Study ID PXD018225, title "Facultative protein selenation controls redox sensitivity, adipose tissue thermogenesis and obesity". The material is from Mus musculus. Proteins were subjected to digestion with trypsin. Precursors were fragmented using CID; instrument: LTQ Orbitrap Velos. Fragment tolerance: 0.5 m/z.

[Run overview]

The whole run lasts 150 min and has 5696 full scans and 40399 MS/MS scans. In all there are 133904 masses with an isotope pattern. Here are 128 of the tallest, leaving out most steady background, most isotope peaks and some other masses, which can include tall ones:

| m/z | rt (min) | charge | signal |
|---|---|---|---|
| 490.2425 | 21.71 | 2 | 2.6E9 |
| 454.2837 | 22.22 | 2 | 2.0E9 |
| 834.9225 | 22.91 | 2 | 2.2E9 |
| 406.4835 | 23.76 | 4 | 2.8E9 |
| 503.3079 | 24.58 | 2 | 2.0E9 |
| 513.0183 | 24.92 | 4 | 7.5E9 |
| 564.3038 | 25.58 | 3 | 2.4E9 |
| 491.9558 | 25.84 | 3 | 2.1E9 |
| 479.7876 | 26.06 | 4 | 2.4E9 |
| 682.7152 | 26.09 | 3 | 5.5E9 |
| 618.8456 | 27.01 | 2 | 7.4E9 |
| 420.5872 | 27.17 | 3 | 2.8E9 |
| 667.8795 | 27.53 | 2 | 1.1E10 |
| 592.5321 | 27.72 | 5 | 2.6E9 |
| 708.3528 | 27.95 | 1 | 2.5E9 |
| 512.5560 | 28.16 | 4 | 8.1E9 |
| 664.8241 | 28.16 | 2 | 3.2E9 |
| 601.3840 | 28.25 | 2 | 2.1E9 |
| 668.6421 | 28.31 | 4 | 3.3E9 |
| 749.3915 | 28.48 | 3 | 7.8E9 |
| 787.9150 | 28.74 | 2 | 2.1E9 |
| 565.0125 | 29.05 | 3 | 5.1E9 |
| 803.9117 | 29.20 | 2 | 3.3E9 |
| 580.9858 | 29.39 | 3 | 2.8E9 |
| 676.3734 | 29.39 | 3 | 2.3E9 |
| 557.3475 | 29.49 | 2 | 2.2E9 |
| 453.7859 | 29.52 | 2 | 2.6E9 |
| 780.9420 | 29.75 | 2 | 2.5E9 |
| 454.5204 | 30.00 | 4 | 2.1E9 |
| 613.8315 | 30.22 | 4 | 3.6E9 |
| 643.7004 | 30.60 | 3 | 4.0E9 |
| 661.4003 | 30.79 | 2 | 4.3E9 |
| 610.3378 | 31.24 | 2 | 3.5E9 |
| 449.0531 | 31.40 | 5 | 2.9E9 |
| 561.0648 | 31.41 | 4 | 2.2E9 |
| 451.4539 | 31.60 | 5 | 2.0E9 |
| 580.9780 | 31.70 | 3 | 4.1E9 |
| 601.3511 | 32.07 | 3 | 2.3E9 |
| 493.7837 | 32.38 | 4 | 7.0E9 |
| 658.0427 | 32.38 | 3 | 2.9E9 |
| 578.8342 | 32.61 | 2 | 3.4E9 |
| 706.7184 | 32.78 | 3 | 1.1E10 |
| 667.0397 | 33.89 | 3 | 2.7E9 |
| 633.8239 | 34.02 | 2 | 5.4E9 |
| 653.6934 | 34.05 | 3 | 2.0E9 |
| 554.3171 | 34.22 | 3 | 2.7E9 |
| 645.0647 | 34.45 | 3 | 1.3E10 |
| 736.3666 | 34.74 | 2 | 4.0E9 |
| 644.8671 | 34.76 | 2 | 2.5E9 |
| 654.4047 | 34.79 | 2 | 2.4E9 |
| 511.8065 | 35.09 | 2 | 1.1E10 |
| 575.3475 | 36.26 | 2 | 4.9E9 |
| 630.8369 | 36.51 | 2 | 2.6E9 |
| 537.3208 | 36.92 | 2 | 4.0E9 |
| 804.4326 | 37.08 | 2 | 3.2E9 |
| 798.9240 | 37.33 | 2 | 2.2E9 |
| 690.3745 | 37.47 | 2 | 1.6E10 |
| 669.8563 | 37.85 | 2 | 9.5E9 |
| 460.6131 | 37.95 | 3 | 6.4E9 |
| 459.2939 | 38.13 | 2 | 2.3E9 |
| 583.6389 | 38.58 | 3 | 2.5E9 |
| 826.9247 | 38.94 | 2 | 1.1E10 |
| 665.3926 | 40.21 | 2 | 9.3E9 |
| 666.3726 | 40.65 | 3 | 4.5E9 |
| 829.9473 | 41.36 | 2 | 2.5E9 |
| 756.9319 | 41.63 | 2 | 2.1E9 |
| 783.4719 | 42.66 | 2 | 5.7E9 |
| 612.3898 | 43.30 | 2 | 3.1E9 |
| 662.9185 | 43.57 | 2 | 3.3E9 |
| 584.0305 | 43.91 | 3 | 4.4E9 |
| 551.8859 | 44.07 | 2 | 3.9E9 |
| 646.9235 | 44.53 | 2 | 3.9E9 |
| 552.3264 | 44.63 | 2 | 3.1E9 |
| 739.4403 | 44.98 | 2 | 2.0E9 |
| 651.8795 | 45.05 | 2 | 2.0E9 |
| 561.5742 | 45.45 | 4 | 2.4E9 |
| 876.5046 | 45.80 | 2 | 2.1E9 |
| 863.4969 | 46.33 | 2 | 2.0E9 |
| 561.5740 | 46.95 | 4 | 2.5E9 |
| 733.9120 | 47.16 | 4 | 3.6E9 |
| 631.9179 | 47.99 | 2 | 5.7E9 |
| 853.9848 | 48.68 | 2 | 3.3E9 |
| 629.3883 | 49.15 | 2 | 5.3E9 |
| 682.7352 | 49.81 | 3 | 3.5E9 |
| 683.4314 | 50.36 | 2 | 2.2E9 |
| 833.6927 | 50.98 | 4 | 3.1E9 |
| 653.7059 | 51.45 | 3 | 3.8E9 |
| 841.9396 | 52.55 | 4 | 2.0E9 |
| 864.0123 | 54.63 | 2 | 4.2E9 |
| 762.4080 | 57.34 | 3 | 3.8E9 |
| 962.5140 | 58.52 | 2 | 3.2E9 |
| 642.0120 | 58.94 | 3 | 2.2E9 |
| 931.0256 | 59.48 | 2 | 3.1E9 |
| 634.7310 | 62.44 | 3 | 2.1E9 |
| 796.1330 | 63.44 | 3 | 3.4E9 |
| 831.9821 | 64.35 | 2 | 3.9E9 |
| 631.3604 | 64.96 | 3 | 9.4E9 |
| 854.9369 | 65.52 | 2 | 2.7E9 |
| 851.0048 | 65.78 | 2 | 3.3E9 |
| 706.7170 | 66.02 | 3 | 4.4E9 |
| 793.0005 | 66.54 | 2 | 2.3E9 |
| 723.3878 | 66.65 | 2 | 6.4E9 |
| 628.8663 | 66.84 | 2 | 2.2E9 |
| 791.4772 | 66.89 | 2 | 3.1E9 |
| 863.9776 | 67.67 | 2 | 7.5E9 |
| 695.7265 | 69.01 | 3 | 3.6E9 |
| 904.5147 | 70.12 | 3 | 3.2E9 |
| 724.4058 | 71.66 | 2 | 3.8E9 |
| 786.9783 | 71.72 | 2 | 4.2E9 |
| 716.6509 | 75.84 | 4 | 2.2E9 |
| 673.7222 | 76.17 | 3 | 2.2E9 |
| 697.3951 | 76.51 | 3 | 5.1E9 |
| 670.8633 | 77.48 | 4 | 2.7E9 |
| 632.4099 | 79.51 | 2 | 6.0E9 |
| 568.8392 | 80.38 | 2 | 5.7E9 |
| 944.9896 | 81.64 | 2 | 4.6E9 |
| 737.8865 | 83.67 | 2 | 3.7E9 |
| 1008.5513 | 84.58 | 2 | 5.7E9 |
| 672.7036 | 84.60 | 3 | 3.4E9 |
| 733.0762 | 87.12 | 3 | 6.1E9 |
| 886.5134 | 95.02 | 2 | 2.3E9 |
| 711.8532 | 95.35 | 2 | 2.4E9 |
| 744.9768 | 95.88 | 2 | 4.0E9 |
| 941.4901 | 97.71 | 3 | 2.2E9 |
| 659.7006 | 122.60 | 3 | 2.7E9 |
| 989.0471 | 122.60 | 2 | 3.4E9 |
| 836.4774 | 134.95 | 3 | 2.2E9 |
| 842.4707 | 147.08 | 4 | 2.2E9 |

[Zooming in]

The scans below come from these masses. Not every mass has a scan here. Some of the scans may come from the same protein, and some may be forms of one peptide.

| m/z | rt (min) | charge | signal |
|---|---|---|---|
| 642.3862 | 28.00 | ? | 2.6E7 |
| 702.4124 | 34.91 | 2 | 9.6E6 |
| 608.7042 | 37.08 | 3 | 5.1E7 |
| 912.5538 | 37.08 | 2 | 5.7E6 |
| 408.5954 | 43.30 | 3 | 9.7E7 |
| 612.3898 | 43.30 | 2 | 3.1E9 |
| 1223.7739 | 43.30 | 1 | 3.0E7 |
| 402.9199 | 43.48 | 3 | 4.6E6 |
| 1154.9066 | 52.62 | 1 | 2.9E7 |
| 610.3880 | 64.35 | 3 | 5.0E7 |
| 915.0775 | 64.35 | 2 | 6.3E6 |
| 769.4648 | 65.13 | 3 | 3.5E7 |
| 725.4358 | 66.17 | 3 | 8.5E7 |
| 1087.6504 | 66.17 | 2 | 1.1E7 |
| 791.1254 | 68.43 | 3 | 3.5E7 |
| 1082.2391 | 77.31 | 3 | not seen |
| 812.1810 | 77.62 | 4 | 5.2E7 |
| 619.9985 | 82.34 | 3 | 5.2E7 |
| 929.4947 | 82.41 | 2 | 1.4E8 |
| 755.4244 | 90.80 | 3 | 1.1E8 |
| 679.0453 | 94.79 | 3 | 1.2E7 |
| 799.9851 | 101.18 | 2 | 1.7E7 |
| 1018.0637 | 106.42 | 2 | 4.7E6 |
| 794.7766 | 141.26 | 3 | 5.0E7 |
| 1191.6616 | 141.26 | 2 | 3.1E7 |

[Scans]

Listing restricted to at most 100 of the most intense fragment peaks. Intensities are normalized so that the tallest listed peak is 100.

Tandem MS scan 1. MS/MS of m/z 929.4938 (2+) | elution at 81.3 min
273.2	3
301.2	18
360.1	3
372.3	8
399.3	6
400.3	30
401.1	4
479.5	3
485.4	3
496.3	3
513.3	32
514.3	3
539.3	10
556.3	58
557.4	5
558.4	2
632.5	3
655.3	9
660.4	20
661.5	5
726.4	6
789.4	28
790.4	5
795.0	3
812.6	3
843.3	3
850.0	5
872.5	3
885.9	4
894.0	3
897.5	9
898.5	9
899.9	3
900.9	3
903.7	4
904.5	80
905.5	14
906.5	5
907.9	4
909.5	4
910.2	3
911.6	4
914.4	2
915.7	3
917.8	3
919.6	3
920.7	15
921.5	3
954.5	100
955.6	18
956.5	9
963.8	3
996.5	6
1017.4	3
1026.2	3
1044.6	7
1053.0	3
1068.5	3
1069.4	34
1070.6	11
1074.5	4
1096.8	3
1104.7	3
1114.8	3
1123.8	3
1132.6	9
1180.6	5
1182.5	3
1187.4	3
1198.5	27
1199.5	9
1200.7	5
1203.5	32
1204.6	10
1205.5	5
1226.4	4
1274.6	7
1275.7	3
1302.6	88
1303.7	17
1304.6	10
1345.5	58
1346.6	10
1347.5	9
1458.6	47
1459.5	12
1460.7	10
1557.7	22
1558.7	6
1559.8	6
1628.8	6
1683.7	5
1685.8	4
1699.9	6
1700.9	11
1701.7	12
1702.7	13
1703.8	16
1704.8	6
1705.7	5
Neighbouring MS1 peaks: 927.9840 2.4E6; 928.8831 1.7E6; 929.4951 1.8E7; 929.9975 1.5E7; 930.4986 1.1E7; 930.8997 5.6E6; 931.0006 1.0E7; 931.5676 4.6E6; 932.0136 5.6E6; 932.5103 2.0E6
Leading candidate: (+229.16)-AVIFEDC(+125.05)AVPVANR, confident
Ions assigned:
- 273.2: a_1+
- 301.2: b_1+
- 360.1: y_3+
- 372.3: a_2+
- 400.3: b_2+
- 401.1: b_2+ isotope
- 485.4: a_3+
- 513.3: b_3+
- 514.3: b_3+ isotope
- 539.3: y_5-NH3+
- 556.3: y_5+
- 557.4: y_5+ isotope
- 632.5: a_4+
- 655.3: y_6+
- 660.4: b_4+
- 661.5: b_4+ isotope
- 726.4: y_7+
- 789.4: b_5+
- 790.4: b_5+ isotope
- 904.5: b_6+
- 905.5: b_6+ isotope
- 920.7: p-H2O++
- 954.5: y_8+
- 955.6: y_8+ isotope
- 1069.4: y_9+
- 1070.6: y_9+ isotope
- 1132.6: b_7+
- 1198.5: y_10+
- 1199.5: y_10+ isotope
- 1203.5: b_8+
- 1204.6: b_8+ isotope
- 1274.6: a_9+
- 1302.6: b_9+
- 1303.7: b_9+ isotope
- 1345.5: y_11+
- 1346.6: y_11+ isotope
- 1458.6: y_12+
- 1459.5: y_12+ isotope
- 1557.7: y_13+
- 1558.7: y_13+ isotope
- 1683.7: b_13+

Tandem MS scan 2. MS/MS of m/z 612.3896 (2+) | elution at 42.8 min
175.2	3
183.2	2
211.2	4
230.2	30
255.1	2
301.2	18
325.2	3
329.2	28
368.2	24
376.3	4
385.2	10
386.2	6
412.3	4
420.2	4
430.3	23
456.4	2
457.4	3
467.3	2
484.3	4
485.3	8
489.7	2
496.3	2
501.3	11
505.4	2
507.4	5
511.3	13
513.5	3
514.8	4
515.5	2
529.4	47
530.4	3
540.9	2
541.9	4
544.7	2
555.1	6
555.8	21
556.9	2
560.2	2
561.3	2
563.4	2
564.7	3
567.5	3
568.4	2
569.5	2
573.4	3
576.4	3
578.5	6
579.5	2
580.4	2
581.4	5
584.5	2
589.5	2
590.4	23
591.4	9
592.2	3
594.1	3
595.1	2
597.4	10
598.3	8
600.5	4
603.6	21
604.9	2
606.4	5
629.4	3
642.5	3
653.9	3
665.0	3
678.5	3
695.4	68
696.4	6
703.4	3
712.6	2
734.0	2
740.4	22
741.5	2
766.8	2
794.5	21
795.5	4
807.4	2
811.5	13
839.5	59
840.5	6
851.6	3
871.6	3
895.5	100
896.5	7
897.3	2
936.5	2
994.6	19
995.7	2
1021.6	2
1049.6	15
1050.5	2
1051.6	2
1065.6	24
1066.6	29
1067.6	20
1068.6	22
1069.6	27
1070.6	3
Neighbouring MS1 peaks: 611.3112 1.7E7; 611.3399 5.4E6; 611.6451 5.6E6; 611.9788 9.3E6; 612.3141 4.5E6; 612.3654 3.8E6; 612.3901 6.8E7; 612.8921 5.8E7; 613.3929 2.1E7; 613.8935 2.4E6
Leading candidate: (+229.16)-VTVPNVPIR, confident
Ions assigned:
- 175.2: y_1+
- 301.2: a_1+
- 329.2: b_1+
- 368.2: y_3-NH3+
- 385.2: y_3+
- 412.3: b_2-H2O+
- 430.3: b_2+
- 484.3: y_4+
- 501.3: a_3+
- 511.3: b_3-H2O+
- 529.4: b_3+
- 530.4: b_3+ isotope
- 581.4: y_5-NH3+
- 603.6: p-H2O++
- 678.5: y_6-NH3+
- 695.4: y_6+
- 696.4: y_6+ isotope
- 740.4: b_5+
- 741.5: b_5+ isotope
- 794.5: y_7+
- 795.5: y_7+ isotope
- 811.5: a_6+
- 839.5: b_6+
- 840.5: b_6+ isotope
- 895.5: y_8+
- 896.5: y_8+ isotope
- 936.5: b_7+
- 1049.6: b_8+
- 1050.5: b_8+ isotope

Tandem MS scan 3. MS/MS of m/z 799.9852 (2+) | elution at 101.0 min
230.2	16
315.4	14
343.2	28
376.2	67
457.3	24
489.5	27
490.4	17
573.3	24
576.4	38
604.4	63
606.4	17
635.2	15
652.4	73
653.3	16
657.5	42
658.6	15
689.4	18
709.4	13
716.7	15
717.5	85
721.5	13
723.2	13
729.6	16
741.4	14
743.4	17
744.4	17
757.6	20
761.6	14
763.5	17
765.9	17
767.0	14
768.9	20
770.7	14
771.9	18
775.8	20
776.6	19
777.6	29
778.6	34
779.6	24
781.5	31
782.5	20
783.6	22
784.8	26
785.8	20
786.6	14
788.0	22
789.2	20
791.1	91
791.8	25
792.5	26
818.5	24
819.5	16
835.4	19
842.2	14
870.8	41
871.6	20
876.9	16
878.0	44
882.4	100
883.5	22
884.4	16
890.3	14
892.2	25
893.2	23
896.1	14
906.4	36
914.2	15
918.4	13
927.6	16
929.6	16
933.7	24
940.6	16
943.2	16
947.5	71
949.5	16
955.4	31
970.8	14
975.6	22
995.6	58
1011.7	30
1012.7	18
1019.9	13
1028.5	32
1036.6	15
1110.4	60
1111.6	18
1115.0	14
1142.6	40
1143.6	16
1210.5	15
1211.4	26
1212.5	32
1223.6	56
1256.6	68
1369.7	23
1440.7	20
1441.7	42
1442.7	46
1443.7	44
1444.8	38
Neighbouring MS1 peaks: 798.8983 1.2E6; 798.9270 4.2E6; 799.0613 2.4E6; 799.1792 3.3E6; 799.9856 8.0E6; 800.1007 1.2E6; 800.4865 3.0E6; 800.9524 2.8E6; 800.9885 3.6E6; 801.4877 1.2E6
Leading candidate: (+229.16)-LNFITEYIK(+229.16), confident
Ions assigned:
- 343.2: b_1+
- 376.2: y_1+
- 457.3: b_2+
- 576.4: a_3+
- 604.4: b_3+
- 652.4: y_3+
- 653.3: y_3+ isotope
- 717.5: b_4+
- 781.5: y_4+
- 782.5: y_4+ isotope
- 791.1: p-H2O++
- 818.5: b_5+
- 819.5: b_5+ isotope
- 882.4: y_5+
- 883.5: y_5+ isotope
- 929.6: b_6-H2O+
- 947.5: b_6+
- 995.6: y_6+
- 1110.4: b_7+
- 1111.6: b_7+ isotope
- 1142.6: y_7+
- 1143.6: y_7+ isotope
- 1223.6: b_8+
- 1256.6: y_8+

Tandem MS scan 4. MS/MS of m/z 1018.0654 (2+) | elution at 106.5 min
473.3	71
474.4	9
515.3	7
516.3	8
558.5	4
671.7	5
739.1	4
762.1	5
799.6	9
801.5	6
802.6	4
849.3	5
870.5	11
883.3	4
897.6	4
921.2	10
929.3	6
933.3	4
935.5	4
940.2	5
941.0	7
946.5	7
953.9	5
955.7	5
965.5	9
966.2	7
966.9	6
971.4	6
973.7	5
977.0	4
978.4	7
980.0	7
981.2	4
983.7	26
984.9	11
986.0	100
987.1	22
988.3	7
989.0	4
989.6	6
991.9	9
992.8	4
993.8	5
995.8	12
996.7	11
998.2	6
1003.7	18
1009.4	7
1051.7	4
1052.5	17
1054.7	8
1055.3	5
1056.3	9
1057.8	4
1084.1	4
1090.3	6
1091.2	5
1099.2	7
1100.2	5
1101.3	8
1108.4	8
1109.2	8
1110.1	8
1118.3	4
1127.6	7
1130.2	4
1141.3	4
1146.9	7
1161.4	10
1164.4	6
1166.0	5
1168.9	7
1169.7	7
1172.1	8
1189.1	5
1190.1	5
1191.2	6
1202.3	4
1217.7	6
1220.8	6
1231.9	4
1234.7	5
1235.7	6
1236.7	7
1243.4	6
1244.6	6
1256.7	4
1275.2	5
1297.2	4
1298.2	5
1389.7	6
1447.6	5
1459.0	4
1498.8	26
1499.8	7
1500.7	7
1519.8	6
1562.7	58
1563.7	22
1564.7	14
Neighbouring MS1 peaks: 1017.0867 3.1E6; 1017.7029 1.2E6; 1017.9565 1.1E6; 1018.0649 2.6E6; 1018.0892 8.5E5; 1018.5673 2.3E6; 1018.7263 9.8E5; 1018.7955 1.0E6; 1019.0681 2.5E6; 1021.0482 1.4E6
Leading candidate: (+229.16)-INTLQAIWM(+15.99)MDPK(+229.16), likely or (+229.16)-INTLQAIWMM(+15.99)DPK(+229.16), unlikely
Too few site-determining ions to place the modification firmly.
Ions assigned for the leading candidate:
- 473.3: y_2+
- 474.4: y_2+ isotope
- 558.5: b_3+
- 799.6: b_5+
- 870.5: b_6+
- 983.7: b_7+
- 1052.5: y_6+
- 1236.7: y_8+
- 1562.7: b_11+
- 1563.7: b_11+ isotope

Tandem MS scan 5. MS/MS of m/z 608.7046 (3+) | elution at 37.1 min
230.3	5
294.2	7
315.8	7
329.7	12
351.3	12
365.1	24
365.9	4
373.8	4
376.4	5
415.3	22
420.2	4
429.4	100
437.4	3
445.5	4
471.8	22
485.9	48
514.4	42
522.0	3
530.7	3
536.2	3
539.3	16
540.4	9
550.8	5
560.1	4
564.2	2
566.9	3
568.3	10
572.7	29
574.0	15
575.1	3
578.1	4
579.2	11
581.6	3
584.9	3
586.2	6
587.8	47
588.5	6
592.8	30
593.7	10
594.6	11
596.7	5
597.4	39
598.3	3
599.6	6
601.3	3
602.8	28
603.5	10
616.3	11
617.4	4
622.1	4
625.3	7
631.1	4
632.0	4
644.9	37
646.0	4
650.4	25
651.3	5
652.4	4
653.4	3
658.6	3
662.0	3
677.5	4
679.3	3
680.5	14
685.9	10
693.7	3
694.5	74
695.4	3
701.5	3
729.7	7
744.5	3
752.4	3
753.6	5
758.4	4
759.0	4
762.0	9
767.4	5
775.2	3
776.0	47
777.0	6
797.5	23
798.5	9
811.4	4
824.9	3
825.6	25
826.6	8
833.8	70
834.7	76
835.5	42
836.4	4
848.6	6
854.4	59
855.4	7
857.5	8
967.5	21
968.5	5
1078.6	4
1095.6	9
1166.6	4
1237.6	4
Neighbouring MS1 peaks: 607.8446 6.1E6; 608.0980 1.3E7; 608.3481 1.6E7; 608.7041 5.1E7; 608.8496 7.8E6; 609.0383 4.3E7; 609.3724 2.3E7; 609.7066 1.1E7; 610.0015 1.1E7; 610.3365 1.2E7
Leading candidate: (+229.16)-K(+229.16)AAQLGFGGVYVR, confident
Ions assigned:
- 329.7: b_2++
- 365.1: b_3++
- 429.4: b_4++
- 437.4: y_3+
- 485.9: b_5++
- 514.4: b_6++
- 579.2: b_7-H2O++
- 587.8: b_7++
- 602.8: p-H2O+++
- 616.3: b_8++
- 644.9: b_9++
- 650.4: y_6+
- 651.3: y_6+ isotope
- 694.5: b_10++
- 701.5: a_3+
- 776.0: b_11++
- 797.5: y_7+
- 798.5: y_7+ isotope
- 825.6: b_12++
- 854.4: y_8+
- 855.4: y_8+ isotope
- 857.5: b_4+
- 967.5: y_9+
- 968.5: y_9+ isotope
- 1095.6: y_10+
- 1166.6: y_11+
- 1237.6: y_12+

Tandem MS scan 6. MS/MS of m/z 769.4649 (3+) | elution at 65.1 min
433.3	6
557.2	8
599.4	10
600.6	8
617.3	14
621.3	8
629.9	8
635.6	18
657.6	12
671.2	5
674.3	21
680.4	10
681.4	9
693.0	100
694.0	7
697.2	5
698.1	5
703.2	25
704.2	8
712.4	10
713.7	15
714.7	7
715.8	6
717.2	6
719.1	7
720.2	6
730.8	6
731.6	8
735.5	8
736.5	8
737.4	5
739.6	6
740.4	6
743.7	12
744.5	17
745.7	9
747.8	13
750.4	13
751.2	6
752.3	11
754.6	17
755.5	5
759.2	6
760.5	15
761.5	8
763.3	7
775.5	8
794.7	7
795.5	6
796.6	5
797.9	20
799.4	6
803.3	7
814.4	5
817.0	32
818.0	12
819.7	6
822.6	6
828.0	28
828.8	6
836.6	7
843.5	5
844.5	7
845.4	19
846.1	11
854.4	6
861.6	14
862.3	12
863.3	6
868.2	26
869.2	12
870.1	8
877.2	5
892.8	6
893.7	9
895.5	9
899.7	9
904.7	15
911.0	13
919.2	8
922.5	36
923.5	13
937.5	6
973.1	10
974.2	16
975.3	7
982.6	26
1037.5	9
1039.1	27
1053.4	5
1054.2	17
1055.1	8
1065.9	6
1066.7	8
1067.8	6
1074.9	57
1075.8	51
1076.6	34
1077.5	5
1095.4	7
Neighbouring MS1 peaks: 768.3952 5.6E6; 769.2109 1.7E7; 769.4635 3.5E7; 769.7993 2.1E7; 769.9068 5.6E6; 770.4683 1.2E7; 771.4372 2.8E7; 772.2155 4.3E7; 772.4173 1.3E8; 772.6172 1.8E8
Leading candidate: (+229.16)-LQQLSLK(+229.16)DFTGPSGK(+229.16), confident
Ions assigned:
- 433.3: y_2+
- 599.4: b_3+ or y_4-H2O+
- 617.3: y_4+
- 635.6: b_7++
- 674.3: y_5+
- 693.0: b_8++
- 712.4: b_4+
- 754.6: y_10++
- 775.5: y_6+
- 797.9: y_11++
- 799.4: b_5+
- 817.0: b_10++
- 845.4: b_11++ or y_12-H2O++
- 895.5: b_6-NH3+
- 922.5: y_7+
- 923.5: y_7+ isotope
- 982.6: y_14++
- 1037.5: y_8+

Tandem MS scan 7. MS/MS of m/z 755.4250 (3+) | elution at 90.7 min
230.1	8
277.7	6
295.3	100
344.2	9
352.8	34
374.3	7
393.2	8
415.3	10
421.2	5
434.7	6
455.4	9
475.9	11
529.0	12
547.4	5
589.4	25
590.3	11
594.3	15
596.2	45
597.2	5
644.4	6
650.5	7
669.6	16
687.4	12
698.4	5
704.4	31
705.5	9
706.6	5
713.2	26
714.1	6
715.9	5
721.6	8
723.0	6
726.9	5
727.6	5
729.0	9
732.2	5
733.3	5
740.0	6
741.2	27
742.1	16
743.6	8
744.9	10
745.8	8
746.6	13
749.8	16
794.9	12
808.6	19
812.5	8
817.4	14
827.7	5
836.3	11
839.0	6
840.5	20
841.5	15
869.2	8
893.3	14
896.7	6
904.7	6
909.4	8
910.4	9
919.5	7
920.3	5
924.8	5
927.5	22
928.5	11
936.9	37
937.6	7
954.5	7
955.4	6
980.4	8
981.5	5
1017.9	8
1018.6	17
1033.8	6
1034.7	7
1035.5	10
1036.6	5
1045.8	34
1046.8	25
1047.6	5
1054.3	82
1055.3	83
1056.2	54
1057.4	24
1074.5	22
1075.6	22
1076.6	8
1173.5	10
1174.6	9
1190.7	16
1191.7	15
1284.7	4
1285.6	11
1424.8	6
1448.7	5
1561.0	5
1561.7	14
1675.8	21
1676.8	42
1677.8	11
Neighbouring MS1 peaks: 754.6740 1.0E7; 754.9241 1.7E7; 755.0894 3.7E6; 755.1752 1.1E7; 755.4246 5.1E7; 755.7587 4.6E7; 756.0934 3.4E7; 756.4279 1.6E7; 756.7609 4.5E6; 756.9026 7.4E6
Leading candidate: (+229.16)-YSNFVSFPLYLN(+0.98)GK(+229.16)R, confident
Ions assigned:
- 295.3: y_3++
- 352.8: y_4++
- 393.2: b_1+
- 475.9: y_10+++
- 529.0: b_7-H2O++
- 547.4: y_7++
- 589.4: y_3+
- 590.3: y_3+ isotope
- 594.3: b_3+
- 596.2: y_8++
- 669.6: y_9++
- 687.4: y_4-NH3+
- 704.4: y_4+
- 705.5: y_4+ isotope
- 713.2: y_10++
- 817.4: y_5+
- 836.3: y_12++
- 840.5: b_5+
- 893.3: y_13++
- 909.4: b_6-H2O+
- 910.4: b_6-NH3+
- 927.5: b_6+
- 928.5: b_6+ isotope
- 936.9: y_14++
- 980.4: y_6+
- 981.5: y_6+ isotope
- 1045.8: b_14++
- 1074.5: b_7+
- 1190.7: y_8+
- 1191.7: y_8+ isotope
- 1284.7: b_9+
- 1424.8: y_10+
- 1561.0: b_11+
- 1675.8: b_12+

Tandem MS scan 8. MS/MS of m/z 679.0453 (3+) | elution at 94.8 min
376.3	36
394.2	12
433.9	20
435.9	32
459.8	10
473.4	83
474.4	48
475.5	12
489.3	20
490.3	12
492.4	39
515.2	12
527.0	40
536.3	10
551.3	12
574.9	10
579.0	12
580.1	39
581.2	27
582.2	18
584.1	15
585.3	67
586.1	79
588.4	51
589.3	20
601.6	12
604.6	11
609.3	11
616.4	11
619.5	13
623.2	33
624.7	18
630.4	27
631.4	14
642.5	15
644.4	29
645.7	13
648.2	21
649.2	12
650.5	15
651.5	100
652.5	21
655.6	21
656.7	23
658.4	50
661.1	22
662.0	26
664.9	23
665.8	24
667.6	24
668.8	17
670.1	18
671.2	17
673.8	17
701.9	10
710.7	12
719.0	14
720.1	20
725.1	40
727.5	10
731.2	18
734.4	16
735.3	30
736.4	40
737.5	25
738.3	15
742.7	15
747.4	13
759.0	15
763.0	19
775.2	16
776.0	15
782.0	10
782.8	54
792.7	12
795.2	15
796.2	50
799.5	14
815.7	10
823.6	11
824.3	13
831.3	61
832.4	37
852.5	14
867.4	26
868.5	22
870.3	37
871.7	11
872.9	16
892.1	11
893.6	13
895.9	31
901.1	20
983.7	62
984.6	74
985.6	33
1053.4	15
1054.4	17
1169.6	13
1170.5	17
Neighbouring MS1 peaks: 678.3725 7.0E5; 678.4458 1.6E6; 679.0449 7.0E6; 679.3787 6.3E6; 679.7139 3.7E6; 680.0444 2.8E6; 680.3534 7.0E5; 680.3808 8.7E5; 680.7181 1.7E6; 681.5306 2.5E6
Leading candidate: (+229.16)-INTLQAIWMM(+15.99)DPK(+229.16), possible or (+229.16)-INTLQAIWM(+15.99)MDPK(+229.16), possible
Too few site-determining ions to place the modification firmly.
Ions assigned for the leading candidate:
- 376.3: y_1+
- 435.9: b_6++
- 473.4: y_2+
- 492.4: b_7++
- 527.0: y_6++
- 585.3: b_8++
- 588.4: y_3+
- 589.3: y_3+ isotope
- 735.3: y_4+
- 782.0: b_11++
- 799.5: b_5+
- 983.7: b_7+
- 1169.6: b_8+

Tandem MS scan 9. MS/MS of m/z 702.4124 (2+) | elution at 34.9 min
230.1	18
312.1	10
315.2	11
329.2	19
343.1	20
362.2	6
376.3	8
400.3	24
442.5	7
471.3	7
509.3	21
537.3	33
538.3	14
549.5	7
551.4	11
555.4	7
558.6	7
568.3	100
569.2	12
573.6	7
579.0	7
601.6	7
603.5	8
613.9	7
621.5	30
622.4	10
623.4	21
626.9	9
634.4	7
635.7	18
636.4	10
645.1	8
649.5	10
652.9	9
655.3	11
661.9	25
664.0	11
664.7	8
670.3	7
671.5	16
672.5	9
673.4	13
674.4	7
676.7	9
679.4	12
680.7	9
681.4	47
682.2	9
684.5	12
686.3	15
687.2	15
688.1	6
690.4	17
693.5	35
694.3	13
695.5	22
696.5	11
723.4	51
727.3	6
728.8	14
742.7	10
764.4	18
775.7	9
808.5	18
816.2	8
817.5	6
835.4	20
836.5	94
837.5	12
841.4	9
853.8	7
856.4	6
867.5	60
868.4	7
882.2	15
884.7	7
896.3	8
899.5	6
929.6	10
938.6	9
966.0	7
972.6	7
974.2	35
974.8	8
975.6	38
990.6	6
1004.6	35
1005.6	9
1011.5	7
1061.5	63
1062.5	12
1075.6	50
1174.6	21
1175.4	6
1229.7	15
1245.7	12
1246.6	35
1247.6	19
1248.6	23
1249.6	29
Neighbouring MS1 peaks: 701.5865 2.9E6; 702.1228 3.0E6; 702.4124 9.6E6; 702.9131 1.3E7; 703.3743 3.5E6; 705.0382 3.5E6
Leading candidate: (+229.16)-LGHWLPAAPGR, confident
Ions assigned:
- 312.1: y_3-NH3+
- 315.2: a_1+
- 329.2: y_3+
- 343.1: b_1+
- 400.3: b_2+ or y_4+
- 471.3: y_5+
- 509.3: a_3+
- 537.3: b_3+
- 538.3: b_3+ isotope
- 568.3: y_6+
- 569.2: y_6+ isotope
- 681.4: y_7+
- 693.5: p-H2O++
- 695.5: a_4+
- 723.4: b_4+
- 808.5: a_5+
- 836.5: b_5+
- 837.5: b_5+ isotope
- 867.5: y_8+
- 868.4: y_8+ isotope
- 1004.6: y_9+
- 1005.6: y_9+ isotope
- 1061.5: y_10+
- 1062.5: y_10+ isotope
- 1075.6: b_8+
- 1229.7: b_10+

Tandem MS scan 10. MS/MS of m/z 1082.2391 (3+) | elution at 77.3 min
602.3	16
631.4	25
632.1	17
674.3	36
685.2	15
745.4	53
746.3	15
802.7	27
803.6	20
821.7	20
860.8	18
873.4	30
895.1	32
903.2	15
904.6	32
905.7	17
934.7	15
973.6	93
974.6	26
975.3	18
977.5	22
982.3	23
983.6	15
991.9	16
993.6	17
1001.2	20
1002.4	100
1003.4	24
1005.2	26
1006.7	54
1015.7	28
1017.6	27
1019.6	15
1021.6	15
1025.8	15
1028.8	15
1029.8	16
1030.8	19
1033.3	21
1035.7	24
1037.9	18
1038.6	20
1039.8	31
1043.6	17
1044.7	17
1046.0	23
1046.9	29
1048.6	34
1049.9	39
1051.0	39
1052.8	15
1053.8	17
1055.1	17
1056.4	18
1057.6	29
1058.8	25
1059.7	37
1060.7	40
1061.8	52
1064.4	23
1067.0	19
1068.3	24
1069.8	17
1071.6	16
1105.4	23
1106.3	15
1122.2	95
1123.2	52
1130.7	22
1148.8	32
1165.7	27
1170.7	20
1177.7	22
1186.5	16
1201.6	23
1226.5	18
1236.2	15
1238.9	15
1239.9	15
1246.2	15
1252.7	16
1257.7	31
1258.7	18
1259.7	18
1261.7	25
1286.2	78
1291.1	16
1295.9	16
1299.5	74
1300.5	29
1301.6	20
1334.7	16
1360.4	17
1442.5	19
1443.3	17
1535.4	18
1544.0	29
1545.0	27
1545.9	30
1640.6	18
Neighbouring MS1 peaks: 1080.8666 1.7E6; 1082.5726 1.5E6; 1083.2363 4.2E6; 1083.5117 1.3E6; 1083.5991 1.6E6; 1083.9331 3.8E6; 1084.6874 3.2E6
Leading candidate: (+229.16)-IESDAQEPAEPEDDLDIMLGNK(+229.16)K(+229.16), confident
Ions assigned:
- 674.3: b_4+
- 745.4: b_5+
- 746.3: b_5+ isotope
- 860.8: y_11++
- 873.4: b_6+
- 904.6: y_4+
- 905.7: y_4+ isotope
- 973.6: y_13++
- 1002.4: b_7+
- 1003.4: b_7+ isotope
- 1017.6: y_5+
- 1122.2: y_16++
- 1130.7: y_6-H2O+
- 1148.8: y_6+
- 1186.5: y_17++
- 1261.7: y_7+
- 1286.2: y_19++
- 1299.5: b_10+
- 1300.5: b_10+ isotope
- 1640.6: b_13+

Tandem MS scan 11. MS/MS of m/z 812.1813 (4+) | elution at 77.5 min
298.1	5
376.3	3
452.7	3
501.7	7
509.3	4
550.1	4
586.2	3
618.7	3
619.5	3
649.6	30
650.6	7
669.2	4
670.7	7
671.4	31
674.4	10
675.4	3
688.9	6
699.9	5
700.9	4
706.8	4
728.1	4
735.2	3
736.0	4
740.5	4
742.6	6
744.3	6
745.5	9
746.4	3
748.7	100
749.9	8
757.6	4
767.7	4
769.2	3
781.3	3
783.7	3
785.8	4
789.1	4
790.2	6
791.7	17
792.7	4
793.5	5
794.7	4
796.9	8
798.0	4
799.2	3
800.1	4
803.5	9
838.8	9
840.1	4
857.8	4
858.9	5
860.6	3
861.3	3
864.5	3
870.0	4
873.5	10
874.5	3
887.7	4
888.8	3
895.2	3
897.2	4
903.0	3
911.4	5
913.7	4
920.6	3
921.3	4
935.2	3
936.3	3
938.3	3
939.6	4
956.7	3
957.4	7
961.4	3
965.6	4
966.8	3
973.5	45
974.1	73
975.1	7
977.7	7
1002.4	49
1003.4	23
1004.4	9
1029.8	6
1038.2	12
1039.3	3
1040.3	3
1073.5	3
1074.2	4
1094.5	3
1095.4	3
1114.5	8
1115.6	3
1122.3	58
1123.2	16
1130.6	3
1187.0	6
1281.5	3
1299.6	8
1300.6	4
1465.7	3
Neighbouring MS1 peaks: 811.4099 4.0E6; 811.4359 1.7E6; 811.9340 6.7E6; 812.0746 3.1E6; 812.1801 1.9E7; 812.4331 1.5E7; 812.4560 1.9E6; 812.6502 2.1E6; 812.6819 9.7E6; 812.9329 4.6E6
Leading candidate: (+229.16)-IESDAQEPAEPEDDLDIMLGNK(+229.16)K(+229.16) via the M+1 peak, confident
Ions assigned:
- 376.3: y_1+
- 649.6: y_13+++
- 674.4: b_4+
- 675.4: b_4+ isotope
- 745.5: b_5+ or y_9++
- 748.7: y_16+++
- 791.7: y_17+++
- 860.6: y_11++
- 873.5: b_6+
- 874.5: b_6+ isotope
- 973.5: y_13++
- 1002.4: b_7+
- 1003.4: b_7+ isotope
- 1038.2: y_14++
- 1114.5: b_18++
- 1122.3: y_16++
- 1299.6: b_10+
- 1300.6: b_10+ isotope

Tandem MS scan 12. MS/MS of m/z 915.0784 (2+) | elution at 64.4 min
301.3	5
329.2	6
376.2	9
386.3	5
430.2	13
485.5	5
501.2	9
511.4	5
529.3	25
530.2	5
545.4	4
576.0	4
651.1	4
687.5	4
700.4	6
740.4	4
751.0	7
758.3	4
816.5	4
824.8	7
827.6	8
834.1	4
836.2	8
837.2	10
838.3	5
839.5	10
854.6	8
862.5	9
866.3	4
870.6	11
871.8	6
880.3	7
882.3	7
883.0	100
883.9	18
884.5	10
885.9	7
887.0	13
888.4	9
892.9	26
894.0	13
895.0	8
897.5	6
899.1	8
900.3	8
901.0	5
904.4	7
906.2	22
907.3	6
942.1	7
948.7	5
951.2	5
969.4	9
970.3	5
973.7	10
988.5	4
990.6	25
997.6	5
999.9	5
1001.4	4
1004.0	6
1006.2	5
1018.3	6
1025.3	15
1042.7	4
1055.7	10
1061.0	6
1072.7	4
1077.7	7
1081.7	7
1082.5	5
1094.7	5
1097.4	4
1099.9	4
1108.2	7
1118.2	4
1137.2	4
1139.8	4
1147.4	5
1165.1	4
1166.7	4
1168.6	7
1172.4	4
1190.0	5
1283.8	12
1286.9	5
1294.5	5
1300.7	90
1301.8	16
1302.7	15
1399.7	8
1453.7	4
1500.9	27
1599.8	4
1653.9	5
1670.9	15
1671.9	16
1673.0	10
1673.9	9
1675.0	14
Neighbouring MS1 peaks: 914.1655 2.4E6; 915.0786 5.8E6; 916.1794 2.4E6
Against scan 2, this peptide measures about 605.38 Da heavier. Recurring here: scan 2's b_1+, b_2+, b_3+, b_5+ and b_6+. Shifted by that mass: scan 2's y_3+ to 990.6 (y_6+ here), y_6+ to 1300.7 (y_9+ here), y_7+ to 1399.7 (y_10+ here), y_8+ to 1500.9 (y_11+ here).
Leading candidate: (+229.16)-VTVPNVPIRFTK(+229.16), confident
Ions assigned:
- 301.3: a_1+
- 329.2: b_1+
- 376.2: y_1+
- 430.2: b_2+
- 501.2: a_3+
- 511.4: b_3-H2O+
- 529.3: b_3+
- 530.2: b_3+ isotope
- 545.4: y_7++
- 700.4: y_10++
- 740.4: b_5+
- 751.0: y_11++
- 839.5: b_6+
- 906.2: p-H2O++
- 990.6: y_6+
- 1283.8: y_9-NH3+
- 1300.7: y_9+
- 1301.8: y_9+ isotope
- 1399.7: y_10+
- 1500.9: y_11+

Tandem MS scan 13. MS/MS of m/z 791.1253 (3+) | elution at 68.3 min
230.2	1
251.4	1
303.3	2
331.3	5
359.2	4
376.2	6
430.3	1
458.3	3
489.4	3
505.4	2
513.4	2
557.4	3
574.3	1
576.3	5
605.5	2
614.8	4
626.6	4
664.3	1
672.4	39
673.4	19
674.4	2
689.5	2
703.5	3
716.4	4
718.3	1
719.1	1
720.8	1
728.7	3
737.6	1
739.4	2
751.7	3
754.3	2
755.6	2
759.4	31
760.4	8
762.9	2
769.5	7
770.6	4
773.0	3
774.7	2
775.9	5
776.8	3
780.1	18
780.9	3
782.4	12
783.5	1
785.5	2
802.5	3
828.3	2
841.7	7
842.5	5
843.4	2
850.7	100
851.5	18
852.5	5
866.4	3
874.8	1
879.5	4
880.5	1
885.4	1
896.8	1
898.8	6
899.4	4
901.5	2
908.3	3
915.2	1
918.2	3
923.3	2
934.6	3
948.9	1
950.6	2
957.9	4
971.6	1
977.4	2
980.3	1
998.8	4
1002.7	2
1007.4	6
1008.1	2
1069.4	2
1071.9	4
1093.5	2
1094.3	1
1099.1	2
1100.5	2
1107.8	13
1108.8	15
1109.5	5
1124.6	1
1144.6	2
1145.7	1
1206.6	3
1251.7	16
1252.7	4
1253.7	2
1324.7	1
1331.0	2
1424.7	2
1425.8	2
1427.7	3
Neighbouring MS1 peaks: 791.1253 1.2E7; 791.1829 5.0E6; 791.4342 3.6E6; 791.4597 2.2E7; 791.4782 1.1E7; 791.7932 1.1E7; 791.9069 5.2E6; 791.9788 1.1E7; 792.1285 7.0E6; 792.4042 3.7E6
Leading candidate: (+229.16)-EVVDPTK(+229.16)C(+125.05)NLLAEK(+229.16), confident
Ions assigned:
- 331.3: a_1+
- 359.2: b_1+
- 376.2: y_1+
- 458.3: b_2+
- 557.4: b_3+
- 576.3: y_3+
- 672.4: b_4+
- 673.4: b_4+ isotope
- 689.5: y_4+
- 769.5: b_5+
- 770.6: b_5+ isotope
- 802.5: y_5+
- 850.7: y_10++

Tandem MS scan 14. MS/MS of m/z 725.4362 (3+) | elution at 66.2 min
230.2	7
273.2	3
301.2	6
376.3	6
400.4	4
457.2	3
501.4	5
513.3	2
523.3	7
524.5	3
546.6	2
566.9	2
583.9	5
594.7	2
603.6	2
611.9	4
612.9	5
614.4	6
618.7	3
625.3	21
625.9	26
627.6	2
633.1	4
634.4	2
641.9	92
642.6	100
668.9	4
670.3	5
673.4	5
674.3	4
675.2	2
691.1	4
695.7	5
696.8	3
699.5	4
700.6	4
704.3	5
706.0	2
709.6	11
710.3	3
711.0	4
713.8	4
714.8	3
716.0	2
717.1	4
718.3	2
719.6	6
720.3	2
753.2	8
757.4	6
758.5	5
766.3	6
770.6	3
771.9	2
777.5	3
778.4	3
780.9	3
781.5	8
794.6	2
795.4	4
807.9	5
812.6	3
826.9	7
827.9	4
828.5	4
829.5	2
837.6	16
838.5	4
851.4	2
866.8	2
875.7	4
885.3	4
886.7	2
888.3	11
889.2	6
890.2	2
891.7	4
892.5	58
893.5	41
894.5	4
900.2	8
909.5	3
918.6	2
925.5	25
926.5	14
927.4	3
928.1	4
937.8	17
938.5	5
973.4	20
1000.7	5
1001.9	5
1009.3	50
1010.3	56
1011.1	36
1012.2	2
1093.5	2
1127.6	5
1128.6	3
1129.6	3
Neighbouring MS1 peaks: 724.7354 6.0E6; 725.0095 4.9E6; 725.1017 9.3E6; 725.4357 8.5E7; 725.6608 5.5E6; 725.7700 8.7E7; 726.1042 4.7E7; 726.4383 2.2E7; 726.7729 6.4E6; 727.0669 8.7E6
Leading candidate: (+229.16)-AVTLYDK(+229.16)PASFFK(+229.16), confident
Ions assigned:
- 273.2: a_1+
- 301.2: b_1+
- 376.3: y_1+
- 400.4: b_2+
- 501.4: b_3+
- 523.3: y_2+
- 614.4: b_4+
- 625.3: b_7++
- 641.9: y_7++
- 709.6: b_9++
- 753.2: b_10++
- 757.4: y_4+
- 777.5: b_5+
- 837.6: y_10++
- 888.3: y_11++
- 892.5: b_6+
- 893.5: b_6+ isotope
- 900.2: b_12++
- 925.5: y_6+
- 926.5: y_6+ isotope
- 937.8: y_12++

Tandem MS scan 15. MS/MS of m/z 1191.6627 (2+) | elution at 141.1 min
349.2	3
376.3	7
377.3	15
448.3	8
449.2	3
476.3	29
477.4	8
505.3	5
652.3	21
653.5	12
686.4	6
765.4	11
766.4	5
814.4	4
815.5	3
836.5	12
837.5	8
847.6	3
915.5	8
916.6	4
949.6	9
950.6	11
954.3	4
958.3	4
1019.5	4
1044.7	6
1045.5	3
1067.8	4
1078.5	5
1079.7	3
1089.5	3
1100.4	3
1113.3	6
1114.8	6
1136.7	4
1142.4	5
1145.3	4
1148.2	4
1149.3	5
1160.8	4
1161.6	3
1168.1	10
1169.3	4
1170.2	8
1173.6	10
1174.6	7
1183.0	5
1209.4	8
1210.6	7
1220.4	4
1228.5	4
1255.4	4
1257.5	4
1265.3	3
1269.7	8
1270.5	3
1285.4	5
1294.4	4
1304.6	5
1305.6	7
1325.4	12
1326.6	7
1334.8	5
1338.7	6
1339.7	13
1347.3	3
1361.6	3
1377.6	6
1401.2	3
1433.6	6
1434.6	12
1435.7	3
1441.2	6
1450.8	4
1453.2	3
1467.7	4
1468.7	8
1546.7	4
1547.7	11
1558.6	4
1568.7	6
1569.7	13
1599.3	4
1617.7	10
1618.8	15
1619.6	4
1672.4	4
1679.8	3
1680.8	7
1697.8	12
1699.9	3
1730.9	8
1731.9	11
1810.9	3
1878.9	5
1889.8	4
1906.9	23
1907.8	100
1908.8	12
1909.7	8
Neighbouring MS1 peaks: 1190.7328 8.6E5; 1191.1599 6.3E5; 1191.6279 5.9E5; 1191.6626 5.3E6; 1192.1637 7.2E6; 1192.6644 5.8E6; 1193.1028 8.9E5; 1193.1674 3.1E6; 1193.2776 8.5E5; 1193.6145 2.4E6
Leading candidate: (+229.16)-FVPIQTEEMELAIFEK(+229.16), confident
Ions assigned:
- 349.2: a_1+
- 376.3: y_1+
- 377.3: b_1+
- 448.3: a_2+
- 476.3: b_2+
- 477.4: b_2+ isotope
- 505.3: y_2+
- 652.3: y_3+
- 653.5: y_3+ isotope
- 686.4: b_4+
- 765.4: y_4+
- 766.4: y_4+ isotope
- 814.4: b_5+
- 836.5: y_5+
- 837.5: y_5+ isotope
- 915.5: b_6+
- 916.6: b_6+ isotope
- 949.6: y_6+
- 1044.7: b_7+
- 1045.5: b_7+ isotope
- 1078.5: y_7+
- 1079.7: y_7+ isotope
- 1173.6: b_8+
- 1174.6: b_8+ isotope
- 1304.6: b_9+
- 1338.7: y_9+
- 1433.6: b_10+
- 1467.7: y_10+
- 1546.7: b_11+
- 1568.7: y_11+
- 1617.7: b_12+
- 1679.8: y_12-NH3+
- 1730.9: b_13+
- 1906.9: y_14+

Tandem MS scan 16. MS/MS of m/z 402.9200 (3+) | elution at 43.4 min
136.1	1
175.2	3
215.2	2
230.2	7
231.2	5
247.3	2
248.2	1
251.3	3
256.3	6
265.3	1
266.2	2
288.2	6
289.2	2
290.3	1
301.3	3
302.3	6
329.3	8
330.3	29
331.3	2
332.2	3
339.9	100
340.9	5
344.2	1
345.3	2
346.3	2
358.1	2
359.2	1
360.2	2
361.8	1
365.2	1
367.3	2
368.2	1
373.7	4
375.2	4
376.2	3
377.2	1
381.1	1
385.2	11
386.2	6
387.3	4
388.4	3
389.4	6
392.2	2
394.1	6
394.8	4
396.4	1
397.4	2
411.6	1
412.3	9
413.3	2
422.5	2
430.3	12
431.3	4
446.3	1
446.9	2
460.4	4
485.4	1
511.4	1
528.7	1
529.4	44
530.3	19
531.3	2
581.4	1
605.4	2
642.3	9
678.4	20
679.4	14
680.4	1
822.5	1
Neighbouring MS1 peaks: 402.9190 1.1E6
Against scan 2, the neutral mass is about 17.03 Da lighter. The peaks in common include scan 2's b_1+, b_2+, b_3+, y_1+ and y_3+. Shifted by that mass: that scan's y_6+ to 678.4.
Leading candidate: (+229.16)-VTVPN(-17.03)VPIR, likely
Ions assigned:
- 175.2: y_1+
- 288.2: y_2+
- 301.3: a_1+
- 329.3: b_1+
- 339.9: y_6++
- 385.2: y_3+
- 389.4: y_7++
- 430.3: b_2+
- 431.3: b_2+ isotope
- 460.4: b_7++
- 529.4: b_3+
- 530.3: b_3+ isotope
- 678.4: y_6+

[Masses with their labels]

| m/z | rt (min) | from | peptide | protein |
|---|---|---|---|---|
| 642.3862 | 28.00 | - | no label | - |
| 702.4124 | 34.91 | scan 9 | (+229.16)-LGHWLPAAPGR | Emilin1 |
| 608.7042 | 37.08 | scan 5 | (+229.16)-K(+229.16)AAQLGFGGVYVR | Acad8 |
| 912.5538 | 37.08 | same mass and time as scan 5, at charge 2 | (+229.16)-K(+229.16)AAQLGFGGVYVR | Acad8 |
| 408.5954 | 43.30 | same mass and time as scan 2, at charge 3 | (+229.16)-VTVPNVPIR | Adipoq |
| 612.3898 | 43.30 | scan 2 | (+229.16)-VTVPNVPIR | Adipoq |
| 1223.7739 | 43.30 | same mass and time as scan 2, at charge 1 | (+229.16)-VTVPNVPIR | Adipoq |
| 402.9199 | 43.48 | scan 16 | (+229.16)-VTVPN(-17.03)VPIR (uncertain) | Adipoq, if the peptide is right |
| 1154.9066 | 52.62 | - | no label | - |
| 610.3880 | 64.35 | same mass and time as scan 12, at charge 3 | (+229.16)-VTVPNVPIRFTK(+229.16) | Adipoq |
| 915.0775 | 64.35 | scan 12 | (+229.16)-VTVPNVPIRFTK(+229.16) | Adipoq |
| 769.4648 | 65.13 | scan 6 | (+229.16)-LQQLSLK(+229.16)DFTGPSGK(+229.16) | Emilin1 |
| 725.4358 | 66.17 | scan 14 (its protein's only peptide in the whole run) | (+229.16)-AVTLYDK(+229.16)PASFFK(+229.16) | Alg1 (rests on one peptide) |
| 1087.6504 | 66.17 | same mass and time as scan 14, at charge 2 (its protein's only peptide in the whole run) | (+229.16)-AVTLYDK(+229.16)PASFFK(+229.16) | Alg1 (rests on one peptide) |
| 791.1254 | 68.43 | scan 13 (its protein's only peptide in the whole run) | (+229.16)-EVVDPTK(+229.16)C(+125.05)NLLAEK(+229.16) | AHSG of Bos taurus, a contaminant (rests on one peptide) |
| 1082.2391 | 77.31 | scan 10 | (+229.16)-IESDAQEPAEPEDDLDIMLGNK(+229.16)K(+229.16) | Eif2s2 |
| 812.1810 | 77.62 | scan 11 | (+229.16)-IESDAQEPAEPEDDLDIMLGNK(+229.16)K(+229.16) via the M+1 peak | Eif2s2 |
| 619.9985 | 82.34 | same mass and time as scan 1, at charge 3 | (+229.16)-AVIFEDC(+125.05)AVPVANR | Acad8 |
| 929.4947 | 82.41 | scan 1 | (+229.16)-AVIFEDC(+125.05)AVPVANR | Acad8 |
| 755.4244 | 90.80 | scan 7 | (+229.16)-YSNFVSFPLYLN(+0.98)GK(+229.16)R | Trap1 |
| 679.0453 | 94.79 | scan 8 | (+229.16)-INTLQAIWMM(+15.99)DPK(+229.16) (site uncertain) | Trap1 |
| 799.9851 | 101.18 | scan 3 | (+229.16)-LNFITEYIK(+229.16) | Limk1 |
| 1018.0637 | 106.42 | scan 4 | (+229.16)-INTLQAIWM(+15.99)MDPK(+229.16) (site uncertain) | Trap1 |
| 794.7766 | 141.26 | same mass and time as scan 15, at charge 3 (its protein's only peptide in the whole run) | (+229.16)-FVPIQTEEMELAIFEK(+229.16) | Epb41l5 (rests on one peptide) |
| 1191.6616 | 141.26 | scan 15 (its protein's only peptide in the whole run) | (+229.16)-FVPIQTEEMELAIFEK(+229.16) | Epb41l5 (rests on one peptide) |

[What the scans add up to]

- Scans 1 and 5: 2 peptides of Isobutyryl-CoA dehydrogenase, mitochondrial (Acad8, Q9D7B6). These scans cover residues 78-90 and 243-256 of its 413 residues.
- Scans 2 and 12: 2 peptides of Adiponectin (Adipoq, Q60994). These scans cover residues 126-137 of its 247 residues. Scan 16 may belong here too.
- Scans 4, 7 and 8: 2 peptides of Heat shock protein 75 kDa, mitochondrial (Trap1, Q9CQN1). These scans cover residues 279-306 of its 706 residues.
- Scans 6 and 9: 2 peptides of EMILIN-1 (Emilin1, Q99K41). These scans cover residues 436-446 and 805-819 of its 1017 residues.